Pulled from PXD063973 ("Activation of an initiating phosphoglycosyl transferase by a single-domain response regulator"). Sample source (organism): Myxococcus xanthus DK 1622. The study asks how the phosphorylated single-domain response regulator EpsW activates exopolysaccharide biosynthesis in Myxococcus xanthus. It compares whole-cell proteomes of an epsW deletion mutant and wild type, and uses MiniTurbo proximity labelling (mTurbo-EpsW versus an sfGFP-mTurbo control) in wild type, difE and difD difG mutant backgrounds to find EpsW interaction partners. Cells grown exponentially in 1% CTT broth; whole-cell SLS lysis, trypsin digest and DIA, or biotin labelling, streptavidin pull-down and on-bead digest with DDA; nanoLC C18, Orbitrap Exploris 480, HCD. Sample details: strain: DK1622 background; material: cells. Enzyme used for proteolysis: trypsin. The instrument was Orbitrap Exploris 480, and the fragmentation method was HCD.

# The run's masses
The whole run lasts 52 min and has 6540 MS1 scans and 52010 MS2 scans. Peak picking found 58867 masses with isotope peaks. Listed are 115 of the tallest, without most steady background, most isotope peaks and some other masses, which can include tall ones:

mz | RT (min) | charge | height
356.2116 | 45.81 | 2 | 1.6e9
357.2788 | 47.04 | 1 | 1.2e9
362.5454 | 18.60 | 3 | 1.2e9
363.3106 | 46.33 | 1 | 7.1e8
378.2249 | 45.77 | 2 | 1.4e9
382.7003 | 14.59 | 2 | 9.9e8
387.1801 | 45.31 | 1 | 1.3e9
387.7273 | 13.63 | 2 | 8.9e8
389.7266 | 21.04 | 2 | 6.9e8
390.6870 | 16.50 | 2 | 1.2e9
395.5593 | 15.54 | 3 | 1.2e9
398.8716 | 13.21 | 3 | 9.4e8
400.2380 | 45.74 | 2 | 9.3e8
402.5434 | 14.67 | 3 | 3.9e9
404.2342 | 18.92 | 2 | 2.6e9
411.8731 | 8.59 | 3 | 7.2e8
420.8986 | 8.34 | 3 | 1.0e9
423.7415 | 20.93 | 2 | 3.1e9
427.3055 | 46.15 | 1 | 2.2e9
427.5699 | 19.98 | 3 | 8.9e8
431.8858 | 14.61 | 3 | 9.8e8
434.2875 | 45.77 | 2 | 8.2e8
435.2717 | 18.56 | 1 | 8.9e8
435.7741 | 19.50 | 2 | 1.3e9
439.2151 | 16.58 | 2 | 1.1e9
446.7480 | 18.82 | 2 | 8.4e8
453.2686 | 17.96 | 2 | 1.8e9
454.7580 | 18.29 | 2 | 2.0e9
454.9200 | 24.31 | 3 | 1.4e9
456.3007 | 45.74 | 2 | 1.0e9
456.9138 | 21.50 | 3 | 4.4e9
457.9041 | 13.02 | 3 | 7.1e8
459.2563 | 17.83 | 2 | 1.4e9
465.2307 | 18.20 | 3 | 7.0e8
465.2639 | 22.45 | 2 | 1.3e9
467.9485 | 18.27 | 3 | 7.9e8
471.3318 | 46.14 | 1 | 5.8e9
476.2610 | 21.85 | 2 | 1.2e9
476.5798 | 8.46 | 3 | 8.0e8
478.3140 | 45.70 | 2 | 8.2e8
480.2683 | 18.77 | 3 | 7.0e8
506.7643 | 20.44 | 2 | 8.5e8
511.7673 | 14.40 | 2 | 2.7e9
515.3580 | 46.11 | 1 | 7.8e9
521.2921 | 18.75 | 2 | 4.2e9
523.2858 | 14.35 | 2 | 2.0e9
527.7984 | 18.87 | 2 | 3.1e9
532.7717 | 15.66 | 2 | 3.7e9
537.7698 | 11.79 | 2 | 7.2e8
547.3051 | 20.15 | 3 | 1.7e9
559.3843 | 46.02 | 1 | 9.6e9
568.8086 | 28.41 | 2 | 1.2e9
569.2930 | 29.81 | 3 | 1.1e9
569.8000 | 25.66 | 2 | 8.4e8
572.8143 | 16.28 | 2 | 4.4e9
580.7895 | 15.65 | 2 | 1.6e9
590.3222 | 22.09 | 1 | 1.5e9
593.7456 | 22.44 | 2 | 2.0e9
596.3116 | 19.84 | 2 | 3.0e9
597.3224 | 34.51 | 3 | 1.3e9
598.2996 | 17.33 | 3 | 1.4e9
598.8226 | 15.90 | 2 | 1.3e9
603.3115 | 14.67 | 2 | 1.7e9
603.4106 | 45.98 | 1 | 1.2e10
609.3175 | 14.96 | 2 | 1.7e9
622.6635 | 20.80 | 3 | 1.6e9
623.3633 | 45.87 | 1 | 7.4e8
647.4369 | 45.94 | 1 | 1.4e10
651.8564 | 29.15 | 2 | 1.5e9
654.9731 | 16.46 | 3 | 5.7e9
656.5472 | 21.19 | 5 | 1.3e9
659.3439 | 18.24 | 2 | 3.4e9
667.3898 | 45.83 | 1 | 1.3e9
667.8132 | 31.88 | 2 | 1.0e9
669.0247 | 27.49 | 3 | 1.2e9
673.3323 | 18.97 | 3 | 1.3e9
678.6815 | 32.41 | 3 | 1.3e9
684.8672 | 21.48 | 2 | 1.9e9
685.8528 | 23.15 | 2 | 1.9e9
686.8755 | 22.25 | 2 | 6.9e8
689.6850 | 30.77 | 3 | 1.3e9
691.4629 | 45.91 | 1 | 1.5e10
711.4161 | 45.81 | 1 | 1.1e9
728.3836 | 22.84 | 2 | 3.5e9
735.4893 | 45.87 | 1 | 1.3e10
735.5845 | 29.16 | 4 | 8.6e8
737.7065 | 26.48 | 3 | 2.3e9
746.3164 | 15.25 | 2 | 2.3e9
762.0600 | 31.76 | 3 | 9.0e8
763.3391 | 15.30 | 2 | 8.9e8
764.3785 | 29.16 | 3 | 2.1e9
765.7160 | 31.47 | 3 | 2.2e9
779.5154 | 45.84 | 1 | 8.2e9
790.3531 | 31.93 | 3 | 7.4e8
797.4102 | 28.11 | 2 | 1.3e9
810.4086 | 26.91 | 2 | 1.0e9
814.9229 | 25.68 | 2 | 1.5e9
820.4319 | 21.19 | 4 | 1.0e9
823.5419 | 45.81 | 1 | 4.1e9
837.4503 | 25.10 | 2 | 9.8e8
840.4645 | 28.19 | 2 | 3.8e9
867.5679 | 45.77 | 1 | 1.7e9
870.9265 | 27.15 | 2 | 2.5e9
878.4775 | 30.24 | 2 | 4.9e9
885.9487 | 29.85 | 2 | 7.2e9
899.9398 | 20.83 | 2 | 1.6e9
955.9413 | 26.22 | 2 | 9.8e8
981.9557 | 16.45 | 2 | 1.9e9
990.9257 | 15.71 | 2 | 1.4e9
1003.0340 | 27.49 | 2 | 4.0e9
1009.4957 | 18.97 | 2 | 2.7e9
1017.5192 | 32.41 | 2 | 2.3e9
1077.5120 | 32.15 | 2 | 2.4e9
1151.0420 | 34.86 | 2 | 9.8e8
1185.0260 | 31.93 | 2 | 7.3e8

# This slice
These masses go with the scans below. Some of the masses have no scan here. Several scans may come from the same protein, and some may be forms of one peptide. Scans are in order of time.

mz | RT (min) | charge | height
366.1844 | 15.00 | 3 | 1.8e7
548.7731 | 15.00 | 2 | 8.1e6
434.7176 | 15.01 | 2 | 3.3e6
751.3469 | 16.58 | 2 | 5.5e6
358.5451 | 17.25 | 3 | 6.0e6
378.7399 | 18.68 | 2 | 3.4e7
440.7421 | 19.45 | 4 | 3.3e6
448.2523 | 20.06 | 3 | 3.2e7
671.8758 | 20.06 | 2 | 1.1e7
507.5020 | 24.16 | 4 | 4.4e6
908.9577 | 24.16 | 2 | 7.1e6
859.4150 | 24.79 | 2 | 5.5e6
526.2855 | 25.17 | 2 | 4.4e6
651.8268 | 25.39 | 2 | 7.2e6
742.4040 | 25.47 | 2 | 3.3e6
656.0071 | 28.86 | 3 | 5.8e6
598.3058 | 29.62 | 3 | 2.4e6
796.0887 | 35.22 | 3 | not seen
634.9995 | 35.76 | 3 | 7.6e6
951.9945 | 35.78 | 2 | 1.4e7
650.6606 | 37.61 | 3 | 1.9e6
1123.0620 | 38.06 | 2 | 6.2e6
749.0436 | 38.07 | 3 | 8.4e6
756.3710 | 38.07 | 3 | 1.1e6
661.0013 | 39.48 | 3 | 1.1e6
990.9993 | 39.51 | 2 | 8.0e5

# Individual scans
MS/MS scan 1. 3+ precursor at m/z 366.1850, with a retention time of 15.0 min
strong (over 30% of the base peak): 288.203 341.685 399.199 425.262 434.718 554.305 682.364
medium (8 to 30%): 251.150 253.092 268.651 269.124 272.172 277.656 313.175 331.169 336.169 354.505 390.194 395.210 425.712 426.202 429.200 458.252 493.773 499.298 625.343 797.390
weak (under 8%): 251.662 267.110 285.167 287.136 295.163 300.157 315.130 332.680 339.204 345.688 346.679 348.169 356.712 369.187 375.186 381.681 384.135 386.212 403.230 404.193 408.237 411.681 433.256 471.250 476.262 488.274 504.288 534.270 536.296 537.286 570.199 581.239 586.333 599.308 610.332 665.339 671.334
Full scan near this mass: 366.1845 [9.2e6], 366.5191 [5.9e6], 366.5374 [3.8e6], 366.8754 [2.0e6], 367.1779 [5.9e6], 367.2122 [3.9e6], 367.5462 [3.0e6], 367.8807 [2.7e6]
Sequences that fit: {"DLADGAEHLR": "99%"}
From: histidine kinase (asgA, Q1D8Y4)
Annotated peaks: internal HL = 251.150, internal EH = 267.110, y4-H2O²⁺ = 268.651, y4²⁺ = 277.656, y2 = 288.203, b3 = 300.157, y5²⁺ = 313.175, internal ADGA = 315.130, y6-H2O²⁺ = 332.680, y6²⁺ = 341.685, y7-H2O²⁺ = 390.194, y7²⁺ = 399.199, y3-NH3 = 408.237, y3 = 425.262, y8-H2O²⁺ = 425.712, y8-NH3²⁺ = 426.202, y8²⁺ = 434.718, y4-H2O = 536.296, y4 = 554.305, y5 = 625.343, y6-NH3 = 665.339, y6 = 682.364, y7 = 797.390
Likely also present: EIGEHMDIR [z=3] - y3 = 403.230, b4 = 429.200, y4 = 534.270, y5 = 671.334

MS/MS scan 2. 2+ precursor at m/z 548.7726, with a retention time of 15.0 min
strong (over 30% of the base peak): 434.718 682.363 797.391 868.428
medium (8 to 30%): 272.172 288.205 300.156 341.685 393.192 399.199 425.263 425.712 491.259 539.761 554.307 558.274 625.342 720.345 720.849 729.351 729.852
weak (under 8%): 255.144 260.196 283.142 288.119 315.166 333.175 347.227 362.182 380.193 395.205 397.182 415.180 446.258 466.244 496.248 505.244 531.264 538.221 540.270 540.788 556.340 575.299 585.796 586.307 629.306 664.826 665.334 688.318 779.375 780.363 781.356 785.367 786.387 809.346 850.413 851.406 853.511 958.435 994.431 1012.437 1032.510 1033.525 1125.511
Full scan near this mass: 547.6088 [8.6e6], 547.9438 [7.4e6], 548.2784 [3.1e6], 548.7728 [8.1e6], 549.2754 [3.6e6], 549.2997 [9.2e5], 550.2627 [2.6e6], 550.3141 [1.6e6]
Same neutral mass as scan 1, in a different charge state and at about the same time. Shared peaks include scan 1's y3, y4, y5, y6, y6²⁺, y7, y7²⁺ and y8²⁺.
Sequences that fit: {"DLADGAEHLR": "99%"}
From: histidine kinase (asgA, Q1D8Y4)
Annotated peaks: y2 = 288.205, b3 = 300.156, y6-NH3²⁺ = 333.175, y6²⁺ = 341.685, internal EHL-H2O = 362.182, internal EHL = 380.193, y7²⁺ = 399.199, b4 = 415.180, y3 = 425.263, y8-H2O²⁺ = 425.712, y8²⁺ = 434.718, y9²⁺ = 491.259, y4 = 554.307, y5 = 625.342, y6-NH3 = 665.334, y6 = 682.363, y7-H2O = 779.375, y7-NH3 = 780.363, y7 = 797.391, b8 = 809.346, y8-H2O = 850.413, y8-NH3 = 851.406, y8 = 868.428

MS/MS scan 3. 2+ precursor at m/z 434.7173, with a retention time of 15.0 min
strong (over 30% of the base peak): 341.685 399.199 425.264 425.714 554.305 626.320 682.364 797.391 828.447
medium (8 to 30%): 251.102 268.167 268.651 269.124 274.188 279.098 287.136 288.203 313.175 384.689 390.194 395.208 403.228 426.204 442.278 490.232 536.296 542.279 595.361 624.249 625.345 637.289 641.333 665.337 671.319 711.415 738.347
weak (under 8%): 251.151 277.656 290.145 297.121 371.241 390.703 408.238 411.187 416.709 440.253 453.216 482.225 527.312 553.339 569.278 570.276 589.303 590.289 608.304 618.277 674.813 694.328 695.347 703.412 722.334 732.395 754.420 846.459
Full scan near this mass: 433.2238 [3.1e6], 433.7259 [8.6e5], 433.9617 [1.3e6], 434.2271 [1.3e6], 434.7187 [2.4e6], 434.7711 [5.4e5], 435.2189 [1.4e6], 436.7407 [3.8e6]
Against scan 2, this peptide measures about 228.11 Da lighter. The two peak together, so the shorter may have broken off the longer in the ion source. Shared peaks include scan 2's y2, y3, y4, y5, y6, y6²⁺, y7 and y7²⁺.
Sequences that fit: {"ADGAEHLR": "99%"}
From: histidine kinase (asgA, Q1D8Y4)
Annotated peaks: internal HL = 251.151, y4-H2O²⁺ = 268.651, y4²⁺ = 277.656, y2 = 288.203, b4-H2O = 297.121, y5²⁺ = 313.175, y6²⁺ = 341.685, y7-H2O²⁺ = 390.194, y7²⁺ = 399.199, y3-NH3 = 408.238, y3 = 425.264, p-H2O²⁺ = 425.714, p-NH3²⁺ = 426.204, y4-H2O = 536.296, y4 = 554.305, y5 = 625.345, y6-NH3 = 665.337, y6 = 682.364, y7 = 797.391

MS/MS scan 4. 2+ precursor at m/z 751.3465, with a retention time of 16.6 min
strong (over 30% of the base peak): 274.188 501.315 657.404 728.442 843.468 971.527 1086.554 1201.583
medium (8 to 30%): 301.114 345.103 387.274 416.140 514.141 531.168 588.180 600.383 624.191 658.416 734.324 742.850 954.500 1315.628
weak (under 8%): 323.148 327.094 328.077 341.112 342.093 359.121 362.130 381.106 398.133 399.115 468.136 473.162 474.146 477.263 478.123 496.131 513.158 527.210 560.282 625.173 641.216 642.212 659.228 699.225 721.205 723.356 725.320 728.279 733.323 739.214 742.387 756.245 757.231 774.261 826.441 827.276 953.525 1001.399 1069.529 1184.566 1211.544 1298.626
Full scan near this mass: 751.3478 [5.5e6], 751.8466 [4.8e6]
Sequences that fit: none found

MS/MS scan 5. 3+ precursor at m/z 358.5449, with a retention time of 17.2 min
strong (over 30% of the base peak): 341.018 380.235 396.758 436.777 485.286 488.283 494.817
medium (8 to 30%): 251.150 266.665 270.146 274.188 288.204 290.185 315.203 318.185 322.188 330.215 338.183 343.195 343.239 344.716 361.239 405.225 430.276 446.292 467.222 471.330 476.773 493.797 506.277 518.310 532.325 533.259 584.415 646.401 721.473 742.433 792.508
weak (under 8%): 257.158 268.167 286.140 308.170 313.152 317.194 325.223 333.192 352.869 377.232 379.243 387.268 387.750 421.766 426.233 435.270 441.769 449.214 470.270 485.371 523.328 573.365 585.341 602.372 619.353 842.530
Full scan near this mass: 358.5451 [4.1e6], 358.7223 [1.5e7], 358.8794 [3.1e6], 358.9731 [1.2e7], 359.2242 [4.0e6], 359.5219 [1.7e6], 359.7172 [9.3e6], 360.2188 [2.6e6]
Sequences that fit: {"SNIARPFIR": "99%"}
From: Probable ATP-binding protein YbiT (MXAN_4586, Q1D3L9)
Annotated peaks: y4²⁺ = 266.665, y2 = 288.204, y5²⁺ = 344.716, p-NH3³⁺ = 352.869, y6²⁺ = 380.235, y3 = 435.270, y7²⁺ = 436.777, y8-NH3²⁺ = 485.286, y8²⁺ = 493.797, y4 = 532.325, y6-NH3 = 742.433
Likely also present: TGALTPVAHLKPVK [z=4] - b4 = 343.195, y4 = 471.330, y5 = 584.415, y6 = 721.473, y7 = 792.508

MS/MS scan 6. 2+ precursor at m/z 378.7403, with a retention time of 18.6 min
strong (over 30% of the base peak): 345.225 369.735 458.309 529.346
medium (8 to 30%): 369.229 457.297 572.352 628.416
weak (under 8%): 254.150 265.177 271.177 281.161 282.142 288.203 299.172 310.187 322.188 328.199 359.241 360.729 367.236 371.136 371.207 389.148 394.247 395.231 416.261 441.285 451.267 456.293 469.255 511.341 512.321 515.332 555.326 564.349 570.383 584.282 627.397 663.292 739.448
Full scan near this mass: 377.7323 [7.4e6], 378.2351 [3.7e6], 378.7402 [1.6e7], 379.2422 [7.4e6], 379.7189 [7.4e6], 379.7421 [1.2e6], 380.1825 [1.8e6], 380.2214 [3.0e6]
Sequences that fit: {"QVALGLR": "90%"}
From: histidine kinase (asgA, Q1D8Y4)
Annotated peaks: y5²⁺ = 265.177, a3 = 271.177, b3-H2O = 281.161, b3-NH3 = 282.142, y2 = 288.203, b3 = 299.172, y3-NH3 = 328.199, y3 = 345.225, p-H2O²⁺ = 369.735, b4-H2O = 394.247, b4-NH3 = 395.231, y4-NH3 = 441.285, b5-H2O = 451.267, y4 = 458.309, y5-NH3 = 512.321, y5 = 529.346, b6-H2O = 564.349, y6 = 628.416

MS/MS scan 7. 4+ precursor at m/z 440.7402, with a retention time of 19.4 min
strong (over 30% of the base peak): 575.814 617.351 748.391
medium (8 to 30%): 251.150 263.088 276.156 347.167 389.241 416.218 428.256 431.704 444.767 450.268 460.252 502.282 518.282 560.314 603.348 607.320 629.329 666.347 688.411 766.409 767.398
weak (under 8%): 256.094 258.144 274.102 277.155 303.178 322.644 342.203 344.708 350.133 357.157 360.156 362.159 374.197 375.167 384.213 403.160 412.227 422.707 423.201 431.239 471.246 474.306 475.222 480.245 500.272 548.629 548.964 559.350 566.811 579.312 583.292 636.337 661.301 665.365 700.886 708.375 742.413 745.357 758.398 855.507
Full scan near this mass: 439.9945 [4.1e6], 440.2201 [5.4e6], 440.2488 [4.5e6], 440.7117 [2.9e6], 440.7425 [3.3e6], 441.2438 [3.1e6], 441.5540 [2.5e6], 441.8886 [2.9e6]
Sequences that fit: none found
A peptide near this m/z would explain some peaks: MMVELEK [z=2] - b2 = 263.088, y2 = 276.156, b3 = 362.159, y3 = 389.241, y4 = 518.282, y5 = 617.351, y6 = 748.391

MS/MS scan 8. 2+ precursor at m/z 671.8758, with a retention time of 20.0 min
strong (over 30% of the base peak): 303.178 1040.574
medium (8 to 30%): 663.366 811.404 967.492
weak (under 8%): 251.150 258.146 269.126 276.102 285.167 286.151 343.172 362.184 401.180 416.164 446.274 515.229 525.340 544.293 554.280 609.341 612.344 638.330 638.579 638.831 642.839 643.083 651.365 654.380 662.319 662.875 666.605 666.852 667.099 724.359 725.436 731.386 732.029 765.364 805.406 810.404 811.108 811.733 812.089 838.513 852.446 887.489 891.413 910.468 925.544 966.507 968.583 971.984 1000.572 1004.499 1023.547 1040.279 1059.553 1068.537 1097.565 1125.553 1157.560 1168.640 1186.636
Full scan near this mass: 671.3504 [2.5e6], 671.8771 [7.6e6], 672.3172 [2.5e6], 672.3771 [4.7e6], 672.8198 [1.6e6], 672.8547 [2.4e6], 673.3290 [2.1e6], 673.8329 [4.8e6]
Sequences that fit: {"RGEIGVILSDQR": "99%"}
From: histidine kinase (asgA, Q1D8Y4)
Annotated peaks: y2-H2O = 285.167, y2-NH3 = 286.151, y2 = 303.178, b3 = 343.172, y3-NH3 = 401.180, b6 = 612.344, p-H2O²⁺ = 662.875, p-NH3²⁺ = 663.366, b7 = 725.436, b8 = 838.513, y8 = 887.489, b9 = 925.544, y9 = 1000.572, b10-NH3 = 1023.547, b10 = 1040.574, b11 = 1168.640, y11 = 1186.636

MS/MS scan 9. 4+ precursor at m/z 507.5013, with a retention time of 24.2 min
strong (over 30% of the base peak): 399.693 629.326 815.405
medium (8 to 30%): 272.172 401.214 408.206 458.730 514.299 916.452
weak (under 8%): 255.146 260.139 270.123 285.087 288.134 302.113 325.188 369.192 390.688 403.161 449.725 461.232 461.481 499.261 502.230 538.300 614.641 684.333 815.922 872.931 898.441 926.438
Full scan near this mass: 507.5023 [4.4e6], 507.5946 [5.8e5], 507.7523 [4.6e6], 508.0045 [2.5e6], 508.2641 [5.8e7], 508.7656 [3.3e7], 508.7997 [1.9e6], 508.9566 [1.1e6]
Sequences that fit: {"ANPDEASYRDELKPFFK": "90%"}
From: Uncharacterized protein (MXAN_4157, Q1D4U1)
Annotated peaks: a3 = 255.146, y5-NH3²⁺ = 325.188, y15⁴⁺ = 461.232, y15⁴⁺ 13C = 461.481, y4 = 538.300, y15³⁺ = 614.641, y13²⁺ = 815.405, y14²⁺ = 872.931
Likely also present: VTWDLEPR [z=2] - y2 = 272.172, y3 = 401.214, b4 = 502.230, y4 = 514.299, y5 = 629.326, y7 = 916.452

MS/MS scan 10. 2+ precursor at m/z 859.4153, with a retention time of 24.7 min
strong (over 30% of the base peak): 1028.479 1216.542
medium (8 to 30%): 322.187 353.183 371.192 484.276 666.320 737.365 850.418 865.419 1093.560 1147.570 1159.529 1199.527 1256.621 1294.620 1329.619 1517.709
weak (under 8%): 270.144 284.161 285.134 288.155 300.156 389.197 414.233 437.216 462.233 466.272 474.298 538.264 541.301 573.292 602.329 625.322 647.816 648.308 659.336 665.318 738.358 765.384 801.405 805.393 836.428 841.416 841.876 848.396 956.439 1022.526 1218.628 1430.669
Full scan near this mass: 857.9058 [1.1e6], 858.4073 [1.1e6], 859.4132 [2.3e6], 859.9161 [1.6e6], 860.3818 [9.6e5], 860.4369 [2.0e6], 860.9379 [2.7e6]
Sequences that fit: {"TVSTIGMYQAQTDFR": "99%"}
From: Uncharacterized protein (MXAN_3989, Q1D5A4)
Annotated peaks: b3-H2O = 270.144, b3 = 288.155, y2 = 322.187, b4-H2O = 371.192, b4 = 389.197, y3 = 437.216, b5-H2O = 484.276, y4 = 538.264, b6-H2O = 541.301, y5-H2O = 648.308, y11²⁺ = 665.318, y5 = 666.320, y6 = 737.365, y7-NH3 = 848.396, p-H2O²⁺ = 850.418, y7 = 865.419, y8 = 1028.479, y9 = 1159.529, y10-NH3 = 1199.527, y10 = 1216.542, y11 = 1329.619, y12 = 1430.669, y13 = 1517.709

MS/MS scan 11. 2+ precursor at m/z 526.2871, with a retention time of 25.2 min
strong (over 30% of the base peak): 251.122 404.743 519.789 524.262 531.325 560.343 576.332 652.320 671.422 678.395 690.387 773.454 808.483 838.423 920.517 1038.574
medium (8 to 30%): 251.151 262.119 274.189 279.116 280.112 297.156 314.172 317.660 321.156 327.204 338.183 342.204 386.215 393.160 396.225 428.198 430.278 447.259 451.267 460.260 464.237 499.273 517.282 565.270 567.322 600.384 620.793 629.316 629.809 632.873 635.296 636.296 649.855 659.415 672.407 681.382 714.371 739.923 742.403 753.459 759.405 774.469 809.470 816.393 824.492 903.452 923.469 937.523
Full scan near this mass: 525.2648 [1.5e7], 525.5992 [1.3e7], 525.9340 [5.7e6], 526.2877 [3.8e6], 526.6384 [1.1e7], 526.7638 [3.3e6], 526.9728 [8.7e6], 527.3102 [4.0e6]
Sequences that fit: {"MFNVINVSK": "90%"}
From: Probable ATP-binding protein YbiT (MXAN_4586, Q1D3L9)
Annotated peaks: a2 = 251.122, b2 = 279.116, internal NVI = 327.204, b3 = 393.160, y4 = 447.259, p-H2O²⁺ = 517.282, y5 = 560.343, y6 = 659.415, y7 = 773.454, y8 = 920.517
Likely also present: VVDLLTEHAQVVVR [z=3] - y2 = 274.189, b3 = 314.172, y5 = 600.384, y6 = 671.422, y7 = 808.483, y8 = 937.523, y9 = 1038.574

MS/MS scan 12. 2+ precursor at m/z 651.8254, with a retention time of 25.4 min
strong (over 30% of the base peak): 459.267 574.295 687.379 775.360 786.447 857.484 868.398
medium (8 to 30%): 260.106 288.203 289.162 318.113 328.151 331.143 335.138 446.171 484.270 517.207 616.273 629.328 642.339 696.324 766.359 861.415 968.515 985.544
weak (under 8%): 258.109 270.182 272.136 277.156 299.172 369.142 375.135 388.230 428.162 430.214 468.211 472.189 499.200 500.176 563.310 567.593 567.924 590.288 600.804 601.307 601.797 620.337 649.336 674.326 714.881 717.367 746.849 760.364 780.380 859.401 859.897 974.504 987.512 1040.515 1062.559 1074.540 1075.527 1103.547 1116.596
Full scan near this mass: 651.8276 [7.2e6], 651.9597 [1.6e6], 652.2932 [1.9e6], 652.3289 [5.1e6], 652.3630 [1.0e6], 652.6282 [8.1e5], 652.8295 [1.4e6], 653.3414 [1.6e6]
Sequences that fit: {"ADMQAVIDAVNR": "99%"}
From: histidine kinase (asgA, Q1D8Y4)
Annotated peaks: internal MQ = 260.106, y2-NH3 = 272.136, y2 = 289.162, internal QAV = 299.172, b3 = 318.113, internal MQA = 331.143, internal DMQ = 375.135, y3 = 388.230, b4-H2O = 428.162, internal MQAV = 430.214, b4 = 446.171, y4 = 459.267, y9-H2O²⁺ = 484.270, b5-H2O = 499.200, b5-NH3 = 500.176, b5 = 517.207, y5 = 574.295, b6 = 616.273, y6 = 687.379, y7 = 786.447, y8 = 857.484, y9-NH3 = 968.515, y9 = 985.544

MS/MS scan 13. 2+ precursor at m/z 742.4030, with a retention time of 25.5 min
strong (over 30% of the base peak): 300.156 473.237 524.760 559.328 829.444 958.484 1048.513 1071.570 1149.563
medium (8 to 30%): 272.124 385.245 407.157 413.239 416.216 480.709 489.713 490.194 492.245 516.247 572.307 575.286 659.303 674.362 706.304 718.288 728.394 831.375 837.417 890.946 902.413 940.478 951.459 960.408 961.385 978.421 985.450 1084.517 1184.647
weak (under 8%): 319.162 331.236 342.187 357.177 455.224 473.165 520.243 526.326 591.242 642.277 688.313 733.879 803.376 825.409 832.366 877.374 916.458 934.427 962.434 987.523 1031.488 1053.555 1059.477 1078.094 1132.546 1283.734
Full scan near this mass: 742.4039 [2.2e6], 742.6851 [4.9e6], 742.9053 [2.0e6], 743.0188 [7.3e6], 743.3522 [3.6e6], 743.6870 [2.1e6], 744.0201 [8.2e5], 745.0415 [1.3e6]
Sequences that fit: {"AEVLLETGVVGPN(deam)GK": "95%"}
From: Uncharacterized protein (MXAN_3989, Q1D5A4)
Annotated peaks: b3 = 300.156, y3 = 319.162, a4 = 385.245, b4 = 413.239, y4 = 416.216, y5 = 473.237, b5 = 526.326, y6 = 572.307, y8 = 728.394, y9 = 829.444, y10-H2O = 940.478, y10 = 958.484, y11-H2O = 1053.555, y11 = 1071.570, y12 = 1184.647, y13 = 1283.734

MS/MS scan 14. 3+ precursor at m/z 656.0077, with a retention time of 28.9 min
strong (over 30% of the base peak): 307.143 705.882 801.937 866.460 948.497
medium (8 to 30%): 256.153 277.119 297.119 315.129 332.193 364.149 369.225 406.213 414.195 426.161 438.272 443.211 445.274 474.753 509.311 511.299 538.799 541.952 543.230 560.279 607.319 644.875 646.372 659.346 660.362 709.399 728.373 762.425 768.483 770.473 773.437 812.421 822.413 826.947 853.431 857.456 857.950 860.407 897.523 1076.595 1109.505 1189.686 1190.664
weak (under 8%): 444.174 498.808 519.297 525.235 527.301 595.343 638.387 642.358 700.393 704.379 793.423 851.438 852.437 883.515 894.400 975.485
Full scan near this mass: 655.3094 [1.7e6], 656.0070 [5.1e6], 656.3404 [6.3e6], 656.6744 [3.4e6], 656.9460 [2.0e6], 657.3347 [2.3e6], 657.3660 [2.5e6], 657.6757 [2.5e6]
Sequences that fit: {"SFEGQEVIKPFNALVC(cam)K": "99%"}
From: Probable ATP-binding protein YbiT (MXAN_4586, Q1D3L9)
Annotated peaks: internal FE = 277.119, internal EGQ-H2O = 297.119, y2 = 307.143, internal EGQ = 315.129, b3 = 364.149, y3 = 406.213, internal GQEV = 414.195, internal EGQE = 444.174, y8²⁺ = 474.753, y4 = 519.297, y9²⁺ = 538.799, y10²⁺ = 595.343, internal PFNALV = 642.358, y11²⁺ = 644.875, y12-H2O²⁺ = 700.393, y6 = 704.379, y12²⁺ = 709.399, y14-NH3²⁺ = 793.423, y14²⁺ = 801.937, y7 = 851.438, y7 13C = 852.437, y15-H2O²⁺ = 857.456, y15-NH3²⁺ = 857.950, y15²⁺ = 866.460, y8 = 948.497, y9 = 1076.595, y10 = 1189.686

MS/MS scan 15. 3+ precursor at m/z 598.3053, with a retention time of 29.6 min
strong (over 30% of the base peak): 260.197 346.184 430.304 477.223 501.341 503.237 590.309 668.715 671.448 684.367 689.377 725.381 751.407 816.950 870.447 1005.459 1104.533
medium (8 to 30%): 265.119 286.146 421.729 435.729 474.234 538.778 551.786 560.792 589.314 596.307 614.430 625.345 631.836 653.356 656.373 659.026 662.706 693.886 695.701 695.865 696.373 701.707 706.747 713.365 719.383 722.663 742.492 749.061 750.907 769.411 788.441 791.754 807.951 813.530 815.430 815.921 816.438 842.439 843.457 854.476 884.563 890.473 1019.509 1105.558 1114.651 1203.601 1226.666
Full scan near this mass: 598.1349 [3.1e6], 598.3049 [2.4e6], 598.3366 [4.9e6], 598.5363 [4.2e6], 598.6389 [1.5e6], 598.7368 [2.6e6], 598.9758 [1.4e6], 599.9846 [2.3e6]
Sequences that fit: {"YEDNRVLDVVLMGNR": "99%"}
From: Probable ATP-binding protein YbiT (MXAN_4586, Q1D3L9)
Annotated peaks: a2 = 265.119, y3 = 346.184, y4 = 477.223, b8²⁺ = 503.237, y5 = 590.309, y6 = 689.377, y13²⁺ = 750.907, y13²⁺ 13C = 751.407, y7 = 788.441, y14²⁺ = 815.430, b8 = 1005.459, b9 = 1104.533, b10 = 1203.601
Likely also present: TSERPLWIGSVKPNIGHTEAAAGIAGLIK [z=5] - y2 = 260.197, y4 = 430.304, b4 = 474.234, y5 = 501.341, y7 = 671.448, b6 = 684.367, b7 = 870.447, y12 = 1114.651

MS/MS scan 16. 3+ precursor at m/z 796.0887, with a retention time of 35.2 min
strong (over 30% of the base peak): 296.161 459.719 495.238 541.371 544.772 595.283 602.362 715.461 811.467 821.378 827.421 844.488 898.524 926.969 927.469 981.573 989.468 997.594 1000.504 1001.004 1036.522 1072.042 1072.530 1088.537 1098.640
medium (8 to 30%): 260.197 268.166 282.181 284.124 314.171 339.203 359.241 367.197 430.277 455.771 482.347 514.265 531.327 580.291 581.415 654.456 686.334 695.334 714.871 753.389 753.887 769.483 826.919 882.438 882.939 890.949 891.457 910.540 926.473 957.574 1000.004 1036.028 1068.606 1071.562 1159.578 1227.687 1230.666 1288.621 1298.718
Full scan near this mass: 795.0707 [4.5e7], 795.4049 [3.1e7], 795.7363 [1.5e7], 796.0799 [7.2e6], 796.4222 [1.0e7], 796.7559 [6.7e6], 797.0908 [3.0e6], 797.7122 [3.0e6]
Sequences that fit: {"HLQTDPEPAVAETVEDLPALIK": "99%"}
From: histidine kinase (asgA, Q1D8Y4)
Annotated peaks: y2 = 260.197, internal PAV = 268.166, internal LPA = 282.181, internal PAVA = 339.203, b8²⁺ = 459.719, b9²⁺ = 495.238, y5 = 541.371, b10²⁺ = 544.772, b11²⁺ = 580.291, b5 = 595.283, y6 = 654.456, b13-H2O²⁺ = 686.334, b13²⁺ = 695.334, y7 = 769.483, b7 = 821.378, y8 = 898.524, b9 = 989.468, y9 = 997.594, b10 = 1088.537, y10 = 1098.640, b11 = 1159.578, y11 = 1227.687, b12 = 1288.621, y12 = 1298.718
Likely also present: RVLIVDDVASSGDTLELATALAR [z=3] - y3 = 359.241, y4 = 430.277, b4 = 482.347, y5 = 531.327, b5 = 581.415, y6 = 602.362, b7 = 811.467, y8 = 844.488, b8 = 910.540, y9 = 957.574, b9 = 981.573, b10 = 1068.606, y12 = 1230.666

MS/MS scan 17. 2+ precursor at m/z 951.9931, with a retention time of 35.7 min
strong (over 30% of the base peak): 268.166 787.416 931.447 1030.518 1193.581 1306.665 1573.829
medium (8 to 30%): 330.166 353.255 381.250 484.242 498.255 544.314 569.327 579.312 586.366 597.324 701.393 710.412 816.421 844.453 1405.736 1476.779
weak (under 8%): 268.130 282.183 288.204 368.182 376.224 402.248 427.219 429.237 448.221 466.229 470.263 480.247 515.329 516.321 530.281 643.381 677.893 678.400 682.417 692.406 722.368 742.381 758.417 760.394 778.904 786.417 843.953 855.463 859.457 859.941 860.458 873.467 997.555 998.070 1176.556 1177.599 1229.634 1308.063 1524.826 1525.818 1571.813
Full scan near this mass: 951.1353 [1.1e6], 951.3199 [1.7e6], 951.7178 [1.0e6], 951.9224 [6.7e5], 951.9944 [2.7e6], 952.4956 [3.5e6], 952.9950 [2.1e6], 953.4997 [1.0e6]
Sequences that fit: {"SELPAVLYVDDDALNLR": "99%"}
From: histidine kinase (asgA, Q1D8Y4)
Annotated peaks: internal PAV = 268.166, internal LPA = 282.183, y2 = 288.204, b3 = 330.166, internal VLY = 376.224, internal LPAV = 381.250, y3 = 402.248, b4 = 427.219, y8²⁺ = 466.229, a5 = 470.263, b5-H2O = 480.247, b5 = 498.255, y4 = 515.329, internal PAVLY = 544.314, a6 = 569.327, b6-H2O = 579.312, y5 = 586.366, b6 = 597.324, internal PAVLYV = 643.381, a7 = 682.417, b7-H2O = 692.406, y6 = 701.393, b7 = 710.412, y14-NH3²⁺ = 778.904, y14²⁺ = 787.416, y7 = 816.421, y15²⁺ = 843.953, y15²⁺ 13C = 844.453, b8-H2O = 855.463, b8 = 873.467, y8 = 931.447, y9 = 1030.518, y10-NH3 = 1176.556, y10 = 1193.581, y11 = 1306.665, y12 = 1405.736, y13 = 1476.779, y14 = 1573.829

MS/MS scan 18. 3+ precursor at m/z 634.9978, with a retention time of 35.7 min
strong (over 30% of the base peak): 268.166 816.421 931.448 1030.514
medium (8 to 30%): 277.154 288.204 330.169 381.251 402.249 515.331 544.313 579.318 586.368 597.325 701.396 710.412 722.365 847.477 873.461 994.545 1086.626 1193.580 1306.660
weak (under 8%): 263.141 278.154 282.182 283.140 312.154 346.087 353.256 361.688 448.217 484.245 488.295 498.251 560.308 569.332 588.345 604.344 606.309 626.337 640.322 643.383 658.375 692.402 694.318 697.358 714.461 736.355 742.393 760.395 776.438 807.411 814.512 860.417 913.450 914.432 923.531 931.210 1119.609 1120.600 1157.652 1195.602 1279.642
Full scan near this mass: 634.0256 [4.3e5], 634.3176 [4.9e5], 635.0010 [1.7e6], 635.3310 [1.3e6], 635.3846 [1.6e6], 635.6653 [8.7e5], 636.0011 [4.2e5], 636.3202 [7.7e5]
The same neutral mass as scan 17, in a different charge state and at about the same time. Shared peaks include scan 17's y4, y5, y6, y7, y8, y9, y10 and y11.
Sequences that fit: {"SELPAVLYVDDDALNLR": "99%"}
From: histidine kinase (asgA, Q1D8Y4)
Annotated peaks: internal YV = 263.141, internal PAV = 268.166, internal LY = 277.154, internal LPA = 282.182, y2 = 288.204, b3-H2O = 312.154, b3 = 330.169, internal DDD = 346.087, internal LPAV = 381.251, y3 = 402.249, b5 = 498.251, y4 = 515.331, internal PAVLY = 544.313, a6 = 569.332, b6-H2O = 579.318, y5 = 586.368, b6 = 597.325, internal PAVLYV = 643.383, b7-H2O = 692.402, y6 = 701.396, b7 = 710.412, y7 = 816.421, b8 = 873.461, y8-H2O = 913.450, y8-NH3 = 914.432, y8 = 931.448, y9 = 1030.514, y10 = 1193.580, y11 = 1306.660

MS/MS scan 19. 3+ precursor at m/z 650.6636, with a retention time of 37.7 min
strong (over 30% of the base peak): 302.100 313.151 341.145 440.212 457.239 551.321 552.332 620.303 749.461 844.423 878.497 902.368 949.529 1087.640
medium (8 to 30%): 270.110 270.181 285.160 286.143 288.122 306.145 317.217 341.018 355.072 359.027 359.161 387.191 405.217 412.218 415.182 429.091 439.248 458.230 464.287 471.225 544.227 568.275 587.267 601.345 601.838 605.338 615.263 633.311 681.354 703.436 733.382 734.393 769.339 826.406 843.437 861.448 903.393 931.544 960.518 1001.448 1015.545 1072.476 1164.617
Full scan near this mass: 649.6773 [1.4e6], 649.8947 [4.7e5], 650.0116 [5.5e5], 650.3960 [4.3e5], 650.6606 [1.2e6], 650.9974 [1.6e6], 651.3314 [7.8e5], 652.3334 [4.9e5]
Sequences that fit: {"GEDLEATADVAEVVSFAVK": "99%"}
From: histidine kinase (asgA, Q1D8Y4)
Annotated peaks: internal TAD-H2O = 270.110, internal TAD = 288.122, b3 = 302.100, internal SFA = 306.145, y3 = 317.217, a4 = 387.191, b4 = 415.182, y4 = 464.287, b5 = 544.227, y5 = 551.321, a6 = 587.267, b6 = 615.263, y7 = 749.461, b8-H2O = 769.339, y8 = 878.497, b9 = 902.368, y9 = 949.529, b10 = 1001.448, b11 = 1072.476

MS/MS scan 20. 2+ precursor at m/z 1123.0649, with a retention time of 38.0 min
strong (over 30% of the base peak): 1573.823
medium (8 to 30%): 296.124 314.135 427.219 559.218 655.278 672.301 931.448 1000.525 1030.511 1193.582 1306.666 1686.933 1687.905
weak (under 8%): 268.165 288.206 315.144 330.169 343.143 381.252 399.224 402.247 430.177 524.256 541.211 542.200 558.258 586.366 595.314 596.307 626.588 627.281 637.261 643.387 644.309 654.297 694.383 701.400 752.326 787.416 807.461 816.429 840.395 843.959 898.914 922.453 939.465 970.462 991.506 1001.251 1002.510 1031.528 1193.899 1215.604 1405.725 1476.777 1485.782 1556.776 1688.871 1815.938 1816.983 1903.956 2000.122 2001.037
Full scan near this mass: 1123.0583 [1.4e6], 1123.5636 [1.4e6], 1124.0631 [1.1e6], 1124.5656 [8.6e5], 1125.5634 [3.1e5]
Relative to scan 17, the neutral mass is about 342.14 Da heavier. Shared peaks include scan 17's y9, y10, y11, y12, y13, y14, y14²⁺ and y15²⁺. Shifted by that mass: that scan's b3 to 672.301 (b6 here), b5 to 840.395 (b8 here), b6 to 939.465 (b9 here), b8 to 1215.604 (b11 here).
Sequences that fit: {"MNPSELPAVLYVDDDALNLR": "99%"}
From: histidine kinase (asgA, Q1D8Y4)
Annotated peaks: internal PAV = 268.165, y2 = 288.206, internal PSE-H2O = 296.124, internal PSE = 314.135, a3 = 315.144, internal SEL = 330.169, b3 = 343.143, internal LPAV = 381.252, y3 = 402.247, internal PSEL = 427.219, b4 = 430.177, b5-H2O = 541.211, b5-NH3 = 542.200, b5 = 559.218, y5 = 586.366, internal PSELPA = 595.314, internal PAVLYV = 643.387, a6 = 644.309, b6-H2O = 654.297, b6-NH3 = 655.278, b6 = 672.301, y6 = 701.400, b7-NH3 = 752.326, y14²⁺ = 787.416, y7 = 816.429, b8 = 840.395, y15²⁺ = 843.959, y8 = 931.448, b9 = 939.465, y18-H2O²⁺ = 991.506, y18²⁺ = 1000.525, y9 = 1030.511, y10 = 1193.582, b11 = 1215.604, y11 = 1306.666, y12 = 1405.725, y13 = 1476.777, y14-NH3 = 1556.776, y14 = 1573.823, y15 = 1686.933, y16 = 1815.938

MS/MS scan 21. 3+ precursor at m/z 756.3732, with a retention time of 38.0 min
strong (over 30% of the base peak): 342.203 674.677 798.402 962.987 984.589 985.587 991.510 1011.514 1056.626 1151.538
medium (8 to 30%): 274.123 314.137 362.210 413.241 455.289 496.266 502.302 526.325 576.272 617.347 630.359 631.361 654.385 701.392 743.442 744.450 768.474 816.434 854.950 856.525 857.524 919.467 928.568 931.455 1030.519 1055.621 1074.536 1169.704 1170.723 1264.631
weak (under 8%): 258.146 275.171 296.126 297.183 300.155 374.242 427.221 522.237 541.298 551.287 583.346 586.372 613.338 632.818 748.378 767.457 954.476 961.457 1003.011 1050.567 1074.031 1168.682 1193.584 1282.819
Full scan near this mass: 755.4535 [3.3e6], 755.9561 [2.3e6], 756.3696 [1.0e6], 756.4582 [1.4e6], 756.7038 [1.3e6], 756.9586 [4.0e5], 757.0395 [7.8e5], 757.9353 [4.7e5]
Relative to scan 20, this peptide measures about 21.98 Da heavier. Recurring here: that scan's y5, y6, y7, y8, y9 and y10. Moved by the same mass, divided by the ion's charge: that scan's b9 to 961.457, y18²⁺ to 1011.514.
Sequences that fit: {"MNPSELPAVLYVDDDALNLR with a sodium ion in place of a proton (+21.982 Da); the site is not settled": "90%"}
From: histidine kinase (asgA, Q1D8Y4)
Annotated peaks: internal DAL = 300.155, y5 = 586.372, y18³⁺ = 674.677, y6 = 701.392, y7-H2O = 798.402, y7 = 816.434, y16²⁺ = 919.467, y8 = 931.455, y17-NH3²⁺ = 954.476, b9 = 961.457, y17²⁺ = 962.987, y18-NH3²⁺ = 1003.011, y18²⁺ = 1011.514, y9 = 1030.519, b10 = 1074.536, y10 = 1193.584

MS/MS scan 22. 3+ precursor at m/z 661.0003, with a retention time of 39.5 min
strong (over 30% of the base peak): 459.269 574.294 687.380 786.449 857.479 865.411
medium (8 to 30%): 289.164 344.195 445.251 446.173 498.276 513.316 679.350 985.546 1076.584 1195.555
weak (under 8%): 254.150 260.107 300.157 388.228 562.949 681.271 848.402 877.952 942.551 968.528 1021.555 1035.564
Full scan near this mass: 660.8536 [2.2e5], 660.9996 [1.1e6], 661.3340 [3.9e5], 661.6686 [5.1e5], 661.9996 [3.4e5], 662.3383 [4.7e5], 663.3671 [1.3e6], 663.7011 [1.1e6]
Against scan 12, this peptide measures about 678.34 Da heavier. Recurring here: that scan's y2, y3, y4, y5, y6, y7, y8 and y9. Shifted by that mass: scan 12's b5 to 1195.555 (b11 here).
Sequences that fit: {"MLVTAYADMQAVIDAVNR": "99%"}
From: histidine kinase (asgA, Q1D8Y4)
Annotated peaks: internal MQ = 260.107, y2 = 289.164, internal IDA = 300.157, b3 = 344.195, y3 = 388.228, b4 = 445.251, internal ADMQ = 446.173, y4 = 459.269, b5-H2O = 498.276, y5 = 574.294, b6 = 679.350, y6 = 687.380, y7 = 786.449, y8 = 857.479, b8 = 865.411, y9-NH3 = 968.528, y9 = 985.546, b11 = 1195.555

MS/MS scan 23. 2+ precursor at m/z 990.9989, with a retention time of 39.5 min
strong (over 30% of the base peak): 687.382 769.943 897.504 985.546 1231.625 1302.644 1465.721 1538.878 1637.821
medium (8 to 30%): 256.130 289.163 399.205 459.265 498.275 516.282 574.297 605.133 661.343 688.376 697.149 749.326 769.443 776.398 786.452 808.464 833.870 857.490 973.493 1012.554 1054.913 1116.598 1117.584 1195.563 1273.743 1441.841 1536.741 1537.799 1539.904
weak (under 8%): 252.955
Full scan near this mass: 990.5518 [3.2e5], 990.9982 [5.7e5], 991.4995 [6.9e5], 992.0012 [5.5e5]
The same neutral mass as scan 22, in a different charge state and at about the same time. Recurring here: scan 22's b11, y2, y4, y5, y6, y7, y8 and y9.
Sequences that fit: {"MLVTAYADMQAVIDAVNR": "99%"}
From: histidine kinase (asgA, Q1D8Y4)
Annotated peaks: y2 = 289.163, y4 = 459.265, b5-H2O = 498.275, b5 = 516.282, y5 = 574.297, b6-H2O = 661.343, y6 = 687.382, y7 = 786.452, y8 = 857.490, y9 = 985.546, y10 = 1116.598, b11 = 1195.563, y11 = 1231.625, y12 = 1302.644, y13 = 1465.721, y14 = 1536.741, y15 = 1637.821

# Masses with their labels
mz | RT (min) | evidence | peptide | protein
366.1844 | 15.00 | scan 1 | DLADGAEHLR | asgA
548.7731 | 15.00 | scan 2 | DLADGAEHLR | asgA
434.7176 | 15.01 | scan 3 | ADGAEHLR | asgA
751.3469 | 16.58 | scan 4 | unknown | -
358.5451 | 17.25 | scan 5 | SNIARPFIR | Probable ATP-binding protein YbiT (Q1D3L9)
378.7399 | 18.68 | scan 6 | QVALGLR | asgA
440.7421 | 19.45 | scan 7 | unknown | -
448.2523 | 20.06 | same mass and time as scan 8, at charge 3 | RGEIGVILSDQR | asgA
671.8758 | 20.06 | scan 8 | RGEIGVILSDQR | asgA
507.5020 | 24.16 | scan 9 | ANPDEASYRDELKPFFK | Uncharacterized protein (Q1D4U1)
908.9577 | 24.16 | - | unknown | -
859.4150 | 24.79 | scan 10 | TVSTIGMYQAQTDFR | Uncharacterized protein (Q1D5A4)
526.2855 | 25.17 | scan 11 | MFNVINVSK | Probable ATP-binding protein YbiT (Q1D3L9)
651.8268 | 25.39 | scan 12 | ADMQAVIDAVNR | asgA
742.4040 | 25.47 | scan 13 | AEVLLETGVVGPN(deam)GK | Uncharacterized protein (Q1D5A4)
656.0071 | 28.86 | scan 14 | SFEGQEVIKPFNALVC(cam)K | Probable ATP-binding protein YbiT (Q1D3L9)
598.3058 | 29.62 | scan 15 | YEDNRVLDVVLMGNR | Probable ATP-binding protein YbiT (Q1D3L9)
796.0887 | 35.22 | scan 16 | HLQTDPEPAVAETVEDLPALIK | asgA
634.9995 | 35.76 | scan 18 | SELPAVLYVDDDALNLR | asgA
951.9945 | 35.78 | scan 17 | SELPAVLYVDDDALNLR | asgA
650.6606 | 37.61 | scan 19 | GEDLEATADVAEVVSFAVK | asgA
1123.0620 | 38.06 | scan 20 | MNPSELPAVLYVDDDALNLR | asgA
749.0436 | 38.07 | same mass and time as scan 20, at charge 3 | MNPSELPAVLYVDDDALNLR | asgA
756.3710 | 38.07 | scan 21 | MNPSELPAVLYVDDDALNLR, carrying a sodium ion in place of a proton (+21.982 Da) at an undetermined site | asgA
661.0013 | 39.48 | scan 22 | MLVTAYADMQAVIDAVNR | asgA
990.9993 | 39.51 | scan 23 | MLVTAYADMQAVIDAVNR | asgA

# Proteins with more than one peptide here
- Scans 1, 2, 3, 6, 8, 12, 16, 17, 18, 19, 20, 21, 22 and 23: 10 peptides of histidine kinase (asgA, Q1D8Y4). These scans cover residues 1-20, 49-60, 83-100, 188-226 and 231-249 of its 385 residues.
- Scans 5, 11, 14 and 15: 4 peptides of Probable ATP-binding protein YbiT (MXAN_4586, Q1D3L9). These scans cover residues 1-9, 74-88, 297-305 and 325-341 of its 532 residues.
- Scans 10 and 13: 2 peptides of Uncharacterized protein (MXAN_3989, Q1D5A4). These scans cover residues 153-167 and 176-190 of its 205 residues.